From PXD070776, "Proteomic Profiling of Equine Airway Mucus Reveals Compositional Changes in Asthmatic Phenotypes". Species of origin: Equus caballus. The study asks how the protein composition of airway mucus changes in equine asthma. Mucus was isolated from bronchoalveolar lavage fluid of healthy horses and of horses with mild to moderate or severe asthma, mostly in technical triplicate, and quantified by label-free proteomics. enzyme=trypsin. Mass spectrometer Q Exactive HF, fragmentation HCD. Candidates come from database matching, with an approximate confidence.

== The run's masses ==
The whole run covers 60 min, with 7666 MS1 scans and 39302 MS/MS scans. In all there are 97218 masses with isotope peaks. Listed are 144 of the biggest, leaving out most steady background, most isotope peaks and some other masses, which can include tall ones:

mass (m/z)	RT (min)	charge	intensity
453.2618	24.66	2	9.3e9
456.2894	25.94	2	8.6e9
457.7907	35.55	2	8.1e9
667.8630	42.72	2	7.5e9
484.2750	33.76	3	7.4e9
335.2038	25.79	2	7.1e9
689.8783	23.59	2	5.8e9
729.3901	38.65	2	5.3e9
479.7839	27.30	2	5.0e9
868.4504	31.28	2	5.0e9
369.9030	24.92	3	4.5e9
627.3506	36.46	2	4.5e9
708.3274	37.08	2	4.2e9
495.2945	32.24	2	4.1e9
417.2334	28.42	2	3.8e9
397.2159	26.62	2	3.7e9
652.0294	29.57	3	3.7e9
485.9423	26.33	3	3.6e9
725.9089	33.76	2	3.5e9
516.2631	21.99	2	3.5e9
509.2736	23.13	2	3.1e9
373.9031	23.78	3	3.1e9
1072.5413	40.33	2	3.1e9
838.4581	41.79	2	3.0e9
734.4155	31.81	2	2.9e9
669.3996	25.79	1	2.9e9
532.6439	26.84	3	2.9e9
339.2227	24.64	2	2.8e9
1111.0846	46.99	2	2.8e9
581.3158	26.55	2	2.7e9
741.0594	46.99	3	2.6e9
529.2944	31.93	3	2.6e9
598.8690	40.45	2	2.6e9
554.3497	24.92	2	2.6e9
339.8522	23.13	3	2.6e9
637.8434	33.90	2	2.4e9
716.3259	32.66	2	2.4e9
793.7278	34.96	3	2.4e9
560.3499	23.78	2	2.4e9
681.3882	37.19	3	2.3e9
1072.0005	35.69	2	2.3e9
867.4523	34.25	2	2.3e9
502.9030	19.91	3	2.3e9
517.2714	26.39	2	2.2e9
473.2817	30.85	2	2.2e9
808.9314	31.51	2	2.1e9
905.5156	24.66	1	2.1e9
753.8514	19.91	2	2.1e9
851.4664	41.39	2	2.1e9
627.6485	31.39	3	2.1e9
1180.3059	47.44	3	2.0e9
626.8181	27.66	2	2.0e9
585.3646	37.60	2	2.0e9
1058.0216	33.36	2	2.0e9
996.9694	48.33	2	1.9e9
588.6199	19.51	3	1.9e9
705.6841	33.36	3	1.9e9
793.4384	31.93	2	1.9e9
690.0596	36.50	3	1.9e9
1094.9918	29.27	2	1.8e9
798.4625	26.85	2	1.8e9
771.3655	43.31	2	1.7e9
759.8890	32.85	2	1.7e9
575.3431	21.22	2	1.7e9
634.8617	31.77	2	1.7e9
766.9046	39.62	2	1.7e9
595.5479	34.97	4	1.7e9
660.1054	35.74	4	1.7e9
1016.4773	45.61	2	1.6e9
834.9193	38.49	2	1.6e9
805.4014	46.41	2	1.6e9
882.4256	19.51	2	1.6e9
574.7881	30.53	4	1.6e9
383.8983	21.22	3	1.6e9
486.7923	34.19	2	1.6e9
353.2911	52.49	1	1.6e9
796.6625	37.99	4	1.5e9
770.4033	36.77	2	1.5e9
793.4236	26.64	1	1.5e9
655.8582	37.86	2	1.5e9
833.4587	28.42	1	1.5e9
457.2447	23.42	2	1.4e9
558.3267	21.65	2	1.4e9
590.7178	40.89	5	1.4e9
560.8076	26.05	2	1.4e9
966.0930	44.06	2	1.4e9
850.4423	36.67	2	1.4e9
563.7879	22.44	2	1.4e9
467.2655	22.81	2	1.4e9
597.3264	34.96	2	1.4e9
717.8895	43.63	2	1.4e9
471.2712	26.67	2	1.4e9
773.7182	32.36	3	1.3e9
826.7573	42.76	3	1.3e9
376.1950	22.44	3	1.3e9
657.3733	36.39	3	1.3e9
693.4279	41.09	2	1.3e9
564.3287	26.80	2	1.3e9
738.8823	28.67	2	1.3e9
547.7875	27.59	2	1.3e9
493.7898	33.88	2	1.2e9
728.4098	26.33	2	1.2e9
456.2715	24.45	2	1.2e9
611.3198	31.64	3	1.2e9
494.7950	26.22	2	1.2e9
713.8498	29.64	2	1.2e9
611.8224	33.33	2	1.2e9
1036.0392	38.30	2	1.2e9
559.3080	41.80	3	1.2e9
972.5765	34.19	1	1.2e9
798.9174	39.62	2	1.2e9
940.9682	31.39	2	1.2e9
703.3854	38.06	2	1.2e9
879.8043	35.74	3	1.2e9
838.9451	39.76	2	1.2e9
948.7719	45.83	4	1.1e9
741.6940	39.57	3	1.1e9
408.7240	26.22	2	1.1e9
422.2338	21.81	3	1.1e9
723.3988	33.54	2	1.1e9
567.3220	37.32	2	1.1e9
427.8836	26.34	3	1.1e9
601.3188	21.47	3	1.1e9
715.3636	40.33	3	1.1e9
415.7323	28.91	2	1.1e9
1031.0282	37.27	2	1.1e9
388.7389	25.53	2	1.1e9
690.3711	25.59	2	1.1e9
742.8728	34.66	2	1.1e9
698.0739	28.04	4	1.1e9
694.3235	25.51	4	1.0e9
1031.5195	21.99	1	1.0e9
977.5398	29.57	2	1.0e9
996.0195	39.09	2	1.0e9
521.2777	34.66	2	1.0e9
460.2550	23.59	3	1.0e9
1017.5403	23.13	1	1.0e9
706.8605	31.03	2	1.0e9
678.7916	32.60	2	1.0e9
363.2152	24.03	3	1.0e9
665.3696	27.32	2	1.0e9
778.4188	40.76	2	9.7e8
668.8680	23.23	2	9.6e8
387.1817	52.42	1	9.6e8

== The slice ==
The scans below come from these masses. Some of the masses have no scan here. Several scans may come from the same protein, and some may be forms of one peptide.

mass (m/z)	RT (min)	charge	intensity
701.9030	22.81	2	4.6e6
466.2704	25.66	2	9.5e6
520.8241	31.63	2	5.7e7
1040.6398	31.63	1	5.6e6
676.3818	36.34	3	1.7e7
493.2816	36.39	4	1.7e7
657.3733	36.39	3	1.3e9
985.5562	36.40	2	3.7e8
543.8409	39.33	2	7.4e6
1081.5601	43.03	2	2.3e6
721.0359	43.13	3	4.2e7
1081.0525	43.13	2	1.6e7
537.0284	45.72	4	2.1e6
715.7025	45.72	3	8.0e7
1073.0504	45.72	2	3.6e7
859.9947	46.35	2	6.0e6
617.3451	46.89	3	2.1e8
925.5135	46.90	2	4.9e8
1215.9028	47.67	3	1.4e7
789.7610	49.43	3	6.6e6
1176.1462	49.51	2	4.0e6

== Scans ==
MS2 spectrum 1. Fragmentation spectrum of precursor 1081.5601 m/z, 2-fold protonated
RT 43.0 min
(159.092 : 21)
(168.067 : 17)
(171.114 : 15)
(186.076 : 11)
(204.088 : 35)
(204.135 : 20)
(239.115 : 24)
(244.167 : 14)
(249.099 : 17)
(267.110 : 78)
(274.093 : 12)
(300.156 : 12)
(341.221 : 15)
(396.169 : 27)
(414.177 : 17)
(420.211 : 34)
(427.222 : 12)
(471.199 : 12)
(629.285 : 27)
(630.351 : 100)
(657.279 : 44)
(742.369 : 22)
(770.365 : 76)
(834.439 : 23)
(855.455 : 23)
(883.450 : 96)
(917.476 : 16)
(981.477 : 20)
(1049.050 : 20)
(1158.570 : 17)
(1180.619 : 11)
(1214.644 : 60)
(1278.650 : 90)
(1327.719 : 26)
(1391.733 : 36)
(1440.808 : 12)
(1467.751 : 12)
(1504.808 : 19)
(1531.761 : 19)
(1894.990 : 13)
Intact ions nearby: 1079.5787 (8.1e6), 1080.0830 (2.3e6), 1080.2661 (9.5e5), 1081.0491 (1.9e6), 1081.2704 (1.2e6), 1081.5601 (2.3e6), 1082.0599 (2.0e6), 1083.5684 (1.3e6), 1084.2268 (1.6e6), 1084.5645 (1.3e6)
Matched peaks: 159.092 imm W, 204.135 y2, 239.115 a2, 249.099 b2-H2O, 267.110 b2, 396.169 b3-H2O, 414.177 b3, 420.211 y4, 427.222 internal PLSE, 471.199 b4, 629.285 a5, 630.351 y6, 657.279 b5, 742.369 a6, 770.365 b6, 834.439 y8, 855.455 a7, 883.450 b7, 917.476 y9-CH4SO, 981.477 y9, 1049.050 prec-CH4SO++, 1180.619 b10, 1214.644 y12-CH4SO, 1278.650 y12, 1391.733 y13, 1440.808 y14-CH4SO, 1467.751 b13-CH4SO, 1504.808 y14, 1531.761 b13, 1894.990 y17
Leading candidate: HEFGWILPTVM(+15.99)GFPLSEGK isolated at M+1 (probable)
From: Carboxylic ester hydrolase (LOC100050685, A0A9L0SFT5)

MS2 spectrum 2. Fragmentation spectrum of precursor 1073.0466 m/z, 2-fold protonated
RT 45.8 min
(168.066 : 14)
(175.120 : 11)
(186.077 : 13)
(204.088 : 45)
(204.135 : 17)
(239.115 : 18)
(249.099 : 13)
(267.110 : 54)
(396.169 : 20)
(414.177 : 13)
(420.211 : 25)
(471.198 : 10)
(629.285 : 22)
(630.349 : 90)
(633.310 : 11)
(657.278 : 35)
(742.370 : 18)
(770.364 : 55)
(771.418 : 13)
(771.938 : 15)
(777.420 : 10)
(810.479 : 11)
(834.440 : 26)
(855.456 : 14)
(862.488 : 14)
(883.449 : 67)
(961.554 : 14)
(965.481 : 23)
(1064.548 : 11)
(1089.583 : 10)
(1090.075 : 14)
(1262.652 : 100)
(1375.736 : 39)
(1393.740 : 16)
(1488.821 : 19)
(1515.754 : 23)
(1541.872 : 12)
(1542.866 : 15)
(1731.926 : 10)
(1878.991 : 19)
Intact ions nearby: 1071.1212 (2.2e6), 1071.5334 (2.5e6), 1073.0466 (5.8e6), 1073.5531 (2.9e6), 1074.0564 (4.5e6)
Matched peaks: 204.135 y2, 239.115 a2, 249.099 b2-H2O, 267.110 b2, 396.169 b3-H2O, 414.177 b3, 420.211 y4, 471.198 b4, 629.285 a5, 630.349 y6, 633.310 internal PTVMGF, 657.278 b5, 742.370 a6, 770.364 b6, 777.420 y7, 834.440 y8, 855.456 a7, 883.449 b7, 965.481 y9, 1064.548 y10, 1262.652 y12, 1375.736 y13, 1488.821 y14, 1515.754 b13, 1731.926 y16, 1878.991 y17
Leading candidate: HEFGWILPTVMGFPLSEGK (secure)
From: Carboxylic ester hydrolase (LOC100050685, A0A9L0SFT5)

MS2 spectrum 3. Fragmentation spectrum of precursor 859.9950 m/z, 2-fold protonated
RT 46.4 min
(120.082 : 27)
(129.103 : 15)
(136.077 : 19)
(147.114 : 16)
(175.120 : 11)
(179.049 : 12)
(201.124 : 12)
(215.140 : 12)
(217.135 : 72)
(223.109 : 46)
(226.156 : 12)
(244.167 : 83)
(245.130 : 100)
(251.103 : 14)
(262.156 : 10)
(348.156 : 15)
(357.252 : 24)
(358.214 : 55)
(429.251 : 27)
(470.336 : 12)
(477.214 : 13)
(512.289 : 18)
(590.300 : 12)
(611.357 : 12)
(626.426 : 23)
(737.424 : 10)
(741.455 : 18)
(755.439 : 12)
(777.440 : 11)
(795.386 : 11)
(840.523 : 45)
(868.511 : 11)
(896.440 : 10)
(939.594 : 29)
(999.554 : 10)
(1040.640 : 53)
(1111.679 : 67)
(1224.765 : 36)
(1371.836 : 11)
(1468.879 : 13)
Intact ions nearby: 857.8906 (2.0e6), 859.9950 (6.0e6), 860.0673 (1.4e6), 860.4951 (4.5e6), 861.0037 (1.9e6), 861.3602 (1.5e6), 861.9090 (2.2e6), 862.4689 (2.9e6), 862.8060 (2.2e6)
Matched peaks: 120.082 imm F, 129.103 y1-H2O, 136.077 imm Y, 147.114 y1, 201.124 internal TV, 217.135 internal PF-CO, 223.109 a2, 226.156 y2-H2O, 244.167 y2, 245.130 internal PF, 251.103 b2, 348.156 b3, 357.252 y3, 358.214 internal PFL, 429.251 internal PFLA, 470.336 y4, 477.214 b4-H2O, 590.300 b5-H2O, 626.426 y6, 741.455 y7, 840.523 y8, 939.594 y9, 1040.640 y10, 1111.679 y11, 1224.765 y12, 1371.836 y13, 1468.879 y14
Leading candidate: SYPFLATVVDGVLLPK (secure)
From: Carboxylic ester hydrolase (LOC100050685, A0A9L0SFT5)

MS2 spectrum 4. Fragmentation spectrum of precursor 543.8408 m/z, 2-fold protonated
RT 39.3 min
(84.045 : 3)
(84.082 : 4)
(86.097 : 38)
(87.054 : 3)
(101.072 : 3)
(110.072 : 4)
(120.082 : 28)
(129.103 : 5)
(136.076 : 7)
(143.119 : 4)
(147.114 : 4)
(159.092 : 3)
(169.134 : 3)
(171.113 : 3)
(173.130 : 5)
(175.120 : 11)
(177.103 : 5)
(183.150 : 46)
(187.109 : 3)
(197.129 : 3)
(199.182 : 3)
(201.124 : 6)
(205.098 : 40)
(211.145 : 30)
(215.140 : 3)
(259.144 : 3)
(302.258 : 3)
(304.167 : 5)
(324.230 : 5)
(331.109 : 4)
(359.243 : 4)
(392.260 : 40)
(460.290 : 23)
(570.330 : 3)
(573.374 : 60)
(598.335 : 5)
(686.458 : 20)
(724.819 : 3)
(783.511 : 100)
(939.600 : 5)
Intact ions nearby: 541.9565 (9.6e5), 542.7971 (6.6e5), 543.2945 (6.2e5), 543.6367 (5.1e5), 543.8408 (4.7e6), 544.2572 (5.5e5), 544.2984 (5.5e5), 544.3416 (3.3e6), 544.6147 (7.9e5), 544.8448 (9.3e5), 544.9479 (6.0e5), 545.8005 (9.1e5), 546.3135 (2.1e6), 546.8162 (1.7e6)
Matched peaks: 86.097 imm L/I, 120.082 imm F, 169.134 internal VP-CO, 175.120 y1, 177.103 a2, 183.150 internal PI-CO, 197.129 internal VP, 205.098 b2, 211.145 internal PI, 215.140 internal IT, 304.167 b3, 324.230 internal PII, 359.243 y3, 392.260 y7++, 460.290 y4, 573.374 y5, 686.458 y6, 783.511 y7, 939.600 y9
Leading candidate: FGVPIITLAR (secure)
From: Carboxylic ester hydrolase (LOC100050685, A0A9L0SFT5)

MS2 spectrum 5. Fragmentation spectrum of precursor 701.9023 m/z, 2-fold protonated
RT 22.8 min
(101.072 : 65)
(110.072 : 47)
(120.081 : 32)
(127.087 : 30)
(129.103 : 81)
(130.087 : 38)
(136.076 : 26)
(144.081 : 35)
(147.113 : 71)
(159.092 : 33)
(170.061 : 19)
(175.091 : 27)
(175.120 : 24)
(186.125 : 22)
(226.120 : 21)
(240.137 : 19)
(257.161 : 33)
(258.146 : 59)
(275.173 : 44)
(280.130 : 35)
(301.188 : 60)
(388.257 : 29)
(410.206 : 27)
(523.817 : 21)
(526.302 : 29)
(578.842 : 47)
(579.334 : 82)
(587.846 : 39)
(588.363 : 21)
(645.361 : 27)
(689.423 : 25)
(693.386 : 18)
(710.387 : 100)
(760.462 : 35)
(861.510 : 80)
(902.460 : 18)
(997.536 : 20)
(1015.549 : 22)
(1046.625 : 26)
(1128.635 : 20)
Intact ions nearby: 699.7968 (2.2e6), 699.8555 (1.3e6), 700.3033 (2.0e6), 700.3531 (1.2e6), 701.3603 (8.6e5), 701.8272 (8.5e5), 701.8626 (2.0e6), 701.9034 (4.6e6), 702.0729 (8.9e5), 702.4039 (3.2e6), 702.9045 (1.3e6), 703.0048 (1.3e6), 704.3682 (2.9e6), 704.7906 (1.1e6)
Matched peaks: 101.072 imm Q, 129.103 y1-H2O, 130.087 y1-NH3, 147.113 y1, 257.161 y2-H2O, 258.146 y2-NH3, 275.173 y2, 388.257 y3, 523.817 y9++, 578.842 y10-H2O++, 579.334 y10-NH3++, 587.846 y10++, 645.361 y11++, 689.423 y6, 693.386 prec-NH3++, 760.462 y7, 861.510 y8, 902.460 b8, 997.536 b9-H2O, 1015.549 b9, 1046.625 y9, 1128.635 b10
Leading candidate: LDQK(+57.02)TATSLLQK (probable)
From: Carboxylic ester hydrolase (LOC100050685, A0A9L0SFT5)

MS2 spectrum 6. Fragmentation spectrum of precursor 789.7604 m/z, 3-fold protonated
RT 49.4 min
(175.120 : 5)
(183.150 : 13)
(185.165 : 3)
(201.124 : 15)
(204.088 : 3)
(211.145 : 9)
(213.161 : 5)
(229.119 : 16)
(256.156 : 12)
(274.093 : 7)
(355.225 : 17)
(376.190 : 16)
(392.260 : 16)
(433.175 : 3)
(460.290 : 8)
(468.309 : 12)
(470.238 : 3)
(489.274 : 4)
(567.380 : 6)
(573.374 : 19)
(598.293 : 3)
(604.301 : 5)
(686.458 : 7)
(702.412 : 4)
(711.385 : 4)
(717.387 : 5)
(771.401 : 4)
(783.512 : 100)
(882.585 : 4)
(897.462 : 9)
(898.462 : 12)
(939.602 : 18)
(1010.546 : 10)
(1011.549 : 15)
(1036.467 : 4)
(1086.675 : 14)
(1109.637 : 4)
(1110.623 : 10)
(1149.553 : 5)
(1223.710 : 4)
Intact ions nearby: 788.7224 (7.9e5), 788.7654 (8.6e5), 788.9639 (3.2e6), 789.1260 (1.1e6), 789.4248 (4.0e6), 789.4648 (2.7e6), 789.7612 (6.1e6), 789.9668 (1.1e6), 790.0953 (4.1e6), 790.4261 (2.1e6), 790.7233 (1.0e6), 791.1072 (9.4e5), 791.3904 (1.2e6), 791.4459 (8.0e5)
Matched peaks: 175.120 y1, 183.150 internal PI-CO, 201.124 a2, 211.145 internal PI, 229.119 b2, 376.190 b3, 392.260 y7++, 433.175 internal DLM(+15.99)G, 460.290 y4, 489.274 b4, 573.374 y5, 604.301 b5, 686.458 y6, 717.387 b6, 783.512 y7, 882.585 y8, 939.602 y9, 1036.467 b9, 1086.675 y10, 1149.553 b10
Leading candidate: DLFLDLM(+15.99)GDLMFGVPIITLAR isolated at M+1 (secure)
From: Carboxylic ester hydrolase (LOC100050685, A0A9L0SFT5)

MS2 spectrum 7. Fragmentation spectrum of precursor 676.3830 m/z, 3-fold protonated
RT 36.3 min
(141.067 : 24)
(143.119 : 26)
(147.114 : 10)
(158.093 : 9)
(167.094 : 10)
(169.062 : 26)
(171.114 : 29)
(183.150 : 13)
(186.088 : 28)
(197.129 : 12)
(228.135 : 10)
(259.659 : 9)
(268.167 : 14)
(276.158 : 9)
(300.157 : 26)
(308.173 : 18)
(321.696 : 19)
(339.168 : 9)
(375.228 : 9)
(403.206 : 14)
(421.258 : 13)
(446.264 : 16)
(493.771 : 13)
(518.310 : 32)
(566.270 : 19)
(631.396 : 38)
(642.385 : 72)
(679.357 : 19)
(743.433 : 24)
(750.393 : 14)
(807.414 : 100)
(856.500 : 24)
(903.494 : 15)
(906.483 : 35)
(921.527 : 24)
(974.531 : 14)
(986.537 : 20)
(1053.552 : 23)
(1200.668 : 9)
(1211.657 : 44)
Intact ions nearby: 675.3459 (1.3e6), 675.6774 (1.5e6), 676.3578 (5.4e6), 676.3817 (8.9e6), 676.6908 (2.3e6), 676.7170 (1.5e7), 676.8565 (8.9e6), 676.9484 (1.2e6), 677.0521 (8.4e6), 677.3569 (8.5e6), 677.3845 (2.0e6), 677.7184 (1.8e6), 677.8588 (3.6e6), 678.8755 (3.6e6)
Matched peaks: 147.114 y1, 158.093 a2, 169.062 b2-NH3, 186.088 b2, 268.167 internal PVA, 276.158 y2, 300.157 internal AVE, 321.696 y6++, 375.228 y3, 421.258 internal ILH(+57.02), 446.264 y4, 518.310 internal PILH(+57.02), 631.396 internal PILH(+57.02)I, 642.385 y6, 743.433 y7, 921.527 y16++, 1211.657 y11
Leading candidate: ANPILH(+57.02)IPEELTPVAVEK (favoured)
From: Carboxylic ester hydrolase (LOC100050685, A0A9L0SFT5), if the peptide is right

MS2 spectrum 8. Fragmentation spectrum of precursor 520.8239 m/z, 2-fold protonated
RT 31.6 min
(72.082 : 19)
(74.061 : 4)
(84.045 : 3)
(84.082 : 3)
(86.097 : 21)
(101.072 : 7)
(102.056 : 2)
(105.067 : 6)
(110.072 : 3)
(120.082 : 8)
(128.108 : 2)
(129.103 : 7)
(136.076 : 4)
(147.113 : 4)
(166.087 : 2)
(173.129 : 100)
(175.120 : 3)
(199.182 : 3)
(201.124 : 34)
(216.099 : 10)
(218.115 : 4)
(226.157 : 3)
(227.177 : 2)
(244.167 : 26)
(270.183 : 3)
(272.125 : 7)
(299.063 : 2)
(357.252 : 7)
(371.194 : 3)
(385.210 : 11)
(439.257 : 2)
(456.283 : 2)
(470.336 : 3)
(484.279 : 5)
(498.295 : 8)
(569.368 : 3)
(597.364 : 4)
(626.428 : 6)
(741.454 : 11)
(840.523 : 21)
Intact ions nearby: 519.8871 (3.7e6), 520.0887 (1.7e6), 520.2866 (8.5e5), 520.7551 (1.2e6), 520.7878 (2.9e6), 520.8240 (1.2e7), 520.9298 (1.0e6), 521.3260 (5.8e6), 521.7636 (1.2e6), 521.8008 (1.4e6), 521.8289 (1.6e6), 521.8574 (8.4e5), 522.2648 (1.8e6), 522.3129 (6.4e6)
Against scan 3, this peptide measures about 678.34 Da lighter. Shared peaks include that scan's y1, y2, y3, y4, y6, y7 and y8.
Matched peaks: 72.082 imm V, 74.061 a1, 84.082 imm K-NH3, 86.097 imm L/I, 129.103 y1-H2O, 147.113 y1, 173.129 a2, 199.182 internal LL-CO, 201.124 b2, 226.157 y2-H2O, 227.177 internal LL, 244.167 y2, 270.183 internal GVL, 272.125 internal VDG, 357.252 y3, 371.194 internal VVDG, 385.210 internal DGVL, 470.336 y4, 626.428 y6, 741.454 y7, 840.523 y8
Leading candidate: TVVDGVLLPK (secure)
From: Carboxylic ester hydrolase (LOC100050685, A0A9L0SFT5)

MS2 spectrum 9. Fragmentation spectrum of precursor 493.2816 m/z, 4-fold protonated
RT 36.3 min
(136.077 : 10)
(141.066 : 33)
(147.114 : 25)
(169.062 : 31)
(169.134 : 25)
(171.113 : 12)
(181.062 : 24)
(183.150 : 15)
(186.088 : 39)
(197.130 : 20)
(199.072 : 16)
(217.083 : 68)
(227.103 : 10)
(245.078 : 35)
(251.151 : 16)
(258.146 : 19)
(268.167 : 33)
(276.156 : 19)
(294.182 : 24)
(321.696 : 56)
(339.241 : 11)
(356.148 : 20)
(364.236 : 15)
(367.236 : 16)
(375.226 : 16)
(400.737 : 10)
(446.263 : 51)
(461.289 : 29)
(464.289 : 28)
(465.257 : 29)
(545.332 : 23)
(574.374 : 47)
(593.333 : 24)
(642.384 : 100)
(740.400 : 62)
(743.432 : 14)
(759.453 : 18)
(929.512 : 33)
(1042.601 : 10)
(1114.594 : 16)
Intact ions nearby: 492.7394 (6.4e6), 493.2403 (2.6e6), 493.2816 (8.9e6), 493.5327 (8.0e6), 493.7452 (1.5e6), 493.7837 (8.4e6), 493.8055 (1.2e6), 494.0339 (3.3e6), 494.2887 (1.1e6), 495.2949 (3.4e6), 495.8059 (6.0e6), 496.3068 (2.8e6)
Matched peaks: 147.114 y1, 169.062 b2-NH3, 186.088 b2, 258.146 y2-H2O, 268.167 internal PVA, 276.156 y2, 321.696 y6++, 356.148 internal PEE, 364.236 internal ILH, 367.236 internal PVAV, 375.226 y3, 446.263 y4, 461.289 internal PILH, 545.332 y5, 574.374 internal PILHI, 642.384 y6, 743.432 y7, 759.453 b7, 1114.594 b10
Leading candidate: ANPILHIPEELTPVAVEK (secure)
From: Carboxylic ester hydrolase (LOC100050685, A0A9L0SFT5)

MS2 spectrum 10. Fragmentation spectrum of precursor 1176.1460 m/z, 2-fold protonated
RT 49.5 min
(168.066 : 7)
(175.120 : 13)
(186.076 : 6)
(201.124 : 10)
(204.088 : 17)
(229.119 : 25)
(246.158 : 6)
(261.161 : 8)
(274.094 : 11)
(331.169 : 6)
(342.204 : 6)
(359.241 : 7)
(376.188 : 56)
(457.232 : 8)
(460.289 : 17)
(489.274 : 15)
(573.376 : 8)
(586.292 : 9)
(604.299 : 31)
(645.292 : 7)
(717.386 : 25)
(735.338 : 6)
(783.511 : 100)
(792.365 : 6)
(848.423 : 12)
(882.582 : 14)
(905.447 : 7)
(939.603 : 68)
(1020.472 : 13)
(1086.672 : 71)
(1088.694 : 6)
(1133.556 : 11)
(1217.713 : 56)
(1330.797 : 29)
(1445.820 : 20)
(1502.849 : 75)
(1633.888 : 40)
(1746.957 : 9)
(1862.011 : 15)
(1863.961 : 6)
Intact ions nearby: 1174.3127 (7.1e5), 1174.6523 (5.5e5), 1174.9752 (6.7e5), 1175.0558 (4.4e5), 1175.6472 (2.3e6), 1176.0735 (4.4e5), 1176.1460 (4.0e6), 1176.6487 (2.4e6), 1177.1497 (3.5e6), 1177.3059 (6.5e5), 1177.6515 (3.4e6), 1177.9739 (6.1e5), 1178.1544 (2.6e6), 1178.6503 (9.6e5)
Matched peaks: 175.120 y1, 201.124 a2, 229.119 b2, 246.158 y2, 261.161 internal LF, 342.204 internal LDL, 359.241 y3, 376.188 b3, 460.289 y4, 489.274 b4, 573.376 y5, 586.292 b5-H2O, 604.299 b5, 717.386 b6, 783.511 y7, 848.423 b7, 882.582 y8, 905.447 b8, 939.603 y9, 1020.472 b9, 1086.672 y10, 1133.556 b10, 1217.713 y11, 1330.797 y12, 1445.820 y13, 1502.849 y14, 1633.888 y15, 1746.957 y16, 1862.011 y17
Leading candidate: DLFLDLMGDLMFGVPIITLAR isolated at M+1 (secure)
From: Carboxylic ester hydrolase (LOC100050685, A0A9L0SFT5)

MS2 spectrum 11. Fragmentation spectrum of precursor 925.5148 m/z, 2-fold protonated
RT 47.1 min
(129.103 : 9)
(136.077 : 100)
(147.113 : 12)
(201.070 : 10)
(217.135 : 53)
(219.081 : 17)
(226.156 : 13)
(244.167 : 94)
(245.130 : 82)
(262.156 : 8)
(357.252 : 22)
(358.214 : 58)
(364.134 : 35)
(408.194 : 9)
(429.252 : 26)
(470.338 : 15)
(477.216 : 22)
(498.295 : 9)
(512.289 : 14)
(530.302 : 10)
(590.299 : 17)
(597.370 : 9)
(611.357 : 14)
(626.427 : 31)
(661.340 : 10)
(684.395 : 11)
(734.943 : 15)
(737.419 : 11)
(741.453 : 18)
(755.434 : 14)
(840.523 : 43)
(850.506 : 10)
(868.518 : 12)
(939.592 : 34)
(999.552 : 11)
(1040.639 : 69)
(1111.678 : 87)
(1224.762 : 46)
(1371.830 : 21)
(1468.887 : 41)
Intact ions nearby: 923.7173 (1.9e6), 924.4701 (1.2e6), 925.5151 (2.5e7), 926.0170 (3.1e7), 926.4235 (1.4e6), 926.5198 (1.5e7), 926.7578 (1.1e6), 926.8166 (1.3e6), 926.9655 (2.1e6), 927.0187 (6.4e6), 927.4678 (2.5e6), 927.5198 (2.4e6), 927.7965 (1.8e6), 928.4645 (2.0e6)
Relative to scan 3, this peptide measures about 131.04 Da heavier. Shared peaks include scan 3's y7, y8, y9, y10, y11, y12, y13 and y14.
Matched peaks: 129.103 y1-H2O, 136.077 imm Y, 147.113 y1, 201.070 b2-H2O, 217.135 internal PF-CO, 219.081 b2, 226.156 y2-H2O, 244.167 y2, 245.130 internal PF, 357.252 y3, 358.214 internal PFL, 364.134 b3-H2O, 408.194 internal YPF, 429.252 internal PFLA, 470.338 y4, 530.302 internal PFLAT, 626.427 y6, 734.943 y14++, 741.453 y7, 840.523 y8, 939.592 y9, 1040.639 y10, 1111.678 y11, 1224.762 y12, 1371.830 y13, 1468.887 y14
Leading candidate: MSYPFLATVVDGVLLPK (secure)
From: Carboxylic ester hydrolase (LOC100050685, A0A9L0SFT5)

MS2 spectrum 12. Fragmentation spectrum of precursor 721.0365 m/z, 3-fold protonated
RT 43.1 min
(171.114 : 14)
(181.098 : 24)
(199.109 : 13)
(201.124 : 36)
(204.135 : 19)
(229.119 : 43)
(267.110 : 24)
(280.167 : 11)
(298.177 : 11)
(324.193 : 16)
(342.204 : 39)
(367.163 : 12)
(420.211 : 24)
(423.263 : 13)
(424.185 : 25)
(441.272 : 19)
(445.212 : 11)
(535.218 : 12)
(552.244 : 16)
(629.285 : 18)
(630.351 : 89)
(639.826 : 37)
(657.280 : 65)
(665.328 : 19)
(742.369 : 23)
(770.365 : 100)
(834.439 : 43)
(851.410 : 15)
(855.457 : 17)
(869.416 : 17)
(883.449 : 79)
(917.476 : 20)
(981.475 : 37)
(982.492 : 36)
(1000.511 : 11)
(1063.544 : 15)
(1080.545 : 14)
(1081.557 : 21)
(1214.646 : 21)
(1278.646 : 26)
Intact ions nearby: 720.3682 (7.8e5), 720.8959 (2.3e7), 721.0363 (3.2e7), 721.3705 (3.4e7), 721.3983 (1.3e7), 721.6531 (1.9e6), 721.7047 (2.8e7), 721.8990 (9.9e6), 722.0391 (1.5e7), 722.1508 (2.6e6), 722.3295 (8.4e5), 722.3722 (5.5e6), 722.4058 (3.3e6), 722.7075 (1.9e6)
Relative to scan 2, this peptide measures about 16.01 Da heavier. The peaks in common include that scan's b2, b5, b6, b7, y2, y4, y6 and y8. Shifted by that mass: that scan's y9 to 981.475, y10 to 1080.545, y12 to 1278.646.
Matched peaks: 171.114 internal PT-CO, 181.098 internal PT-H2O, 199.109 internal PT, 201.124 internal TV, 204.135 y2, 267.110 b2, 280.167 internal PTV-H2O, 298.177 internal PTV, 420.211 y4, 445.212 internal PTVM(+15.99), 629.285 a5, 630.351 y6, 639.826 y12++, 657.280 b5, 742.369 a6, 770.365 b6, 834.439 y8, 855.457 a7, 883.449 b7, 917.476 y9-CH4SO, 981.475 y9, 1063.544 b9-H2O, 1080.545 y10, 1081.557 b9, 1214.646 y12-CH4SO, 1278.646 y12
Leading candidate: HEFGWILPTVM(+15.99)GFPLSEGK (secure)
From: Carboxylic ester hydrolase (LOC100050685, A0A9L0SFT5)

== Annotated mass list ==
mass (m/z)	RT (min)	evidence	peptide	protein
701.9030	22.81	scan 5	LDQK(+57.02)TATSLLQK	Carboxylic ester hydrolase (A0A9L0SFT5)
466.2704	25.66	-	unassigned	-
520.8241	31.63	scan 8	TVVDGVLLPK	Carboxylic ester hydrolase (A0A9L0SFT5)
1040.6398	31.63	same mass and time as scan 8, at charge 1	TVVDGVLLPK	Carboxylic ester hydrolase (A0A9L0SFT5)
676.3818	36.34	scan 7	ANPILH(+57.02)IPEELTPVAVEK (uncertain)	Carboxylic ester hydrolase (A0A9L0SFT5), if the peptide is right
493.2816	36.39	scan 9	ANPILHIPEELTPVAVEK	Carboxylic ester hydrolase (A0A9L0SFT5)
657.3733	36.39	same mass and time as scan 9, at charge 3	ANPILHIPEELTPVAVEK	Carboxylic ester hydrolase (A0A9L0SFT5)
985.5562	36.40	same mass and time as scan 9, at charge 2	ANPILHIPEELTPVAVEK	Carboxylic ester hydrolase (A0A9L0SFT5)
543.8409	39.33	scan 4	FGVPIITLAR	Carboxylic ester hydrolase (A0A9L0SFT5)
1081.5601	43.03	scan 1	HEFGWILPTVM(+15.99)GFPLSEGK isolated at M+1	Carboxylic ester hydrolase (A0A9L0SFT5)
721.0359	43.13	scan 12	HEFGWILPTVM(+15.99)GFPLSEGK	Carboxylic ester hydrolase (A0A9L0SFT5)
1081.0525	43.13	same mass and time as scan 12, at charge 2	HEFGWILPTVM(+15.99)GFPLSEGK	Carboxylic ester hydrolase (A0A9L0SFT5)
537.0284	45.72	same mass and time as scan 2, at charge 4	HEFGWILPTVMGFPLSEGK	Carboxylic ester hydrolase (A0A9L0SFT5)
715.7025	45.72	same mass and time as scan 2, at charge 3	HEFGWILPTVMGFPLSEGK	Carboxylic ester hydrolase (A0A9L0SFT5)
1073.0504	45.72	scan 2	HEFGWILPTVMGFPLSEGK	Carboxylic ester hydrolase (A0A9L0SFT5)
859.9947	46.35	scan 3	SYPFLATVVDGVLLPK	Carboxylic ester hydrolase (A0A9L0SFT5)
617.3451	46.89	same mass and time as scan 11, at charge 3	MSYPFLATVVDGVLLPK	Carboxylic ester hydrolase (A0A9L0SFT5)
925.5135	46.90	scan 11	MSYPFLATVVDGVLLPK	Carboxylic ester hydrolase (A0A9L0SFT5)
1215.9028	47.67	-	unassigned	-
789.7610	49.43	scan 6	DLFLDLM(+15.99)GDLMFGVPIITLAR isolated at M+1	Carboxylic ester hydrolase (A0A9L0SFT5)
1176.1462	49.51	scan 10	DLFLDLMGDLMFGVPIITLAR isolated at M+1	Carboxylic ester hydrolase (A0A9L0SFT5)

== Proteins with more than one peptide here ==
- Scans 1, 2, 3, 4, 5, 6, 8, 9, 10, 11 and 12: 8 peptides of Carboxylic ester hydrolase (LOC100050685, A0A9L0SFT5). These scans cover residues 301-317, 340-388 and 401-421 of its 550 residues. Scan 7 may belong here too.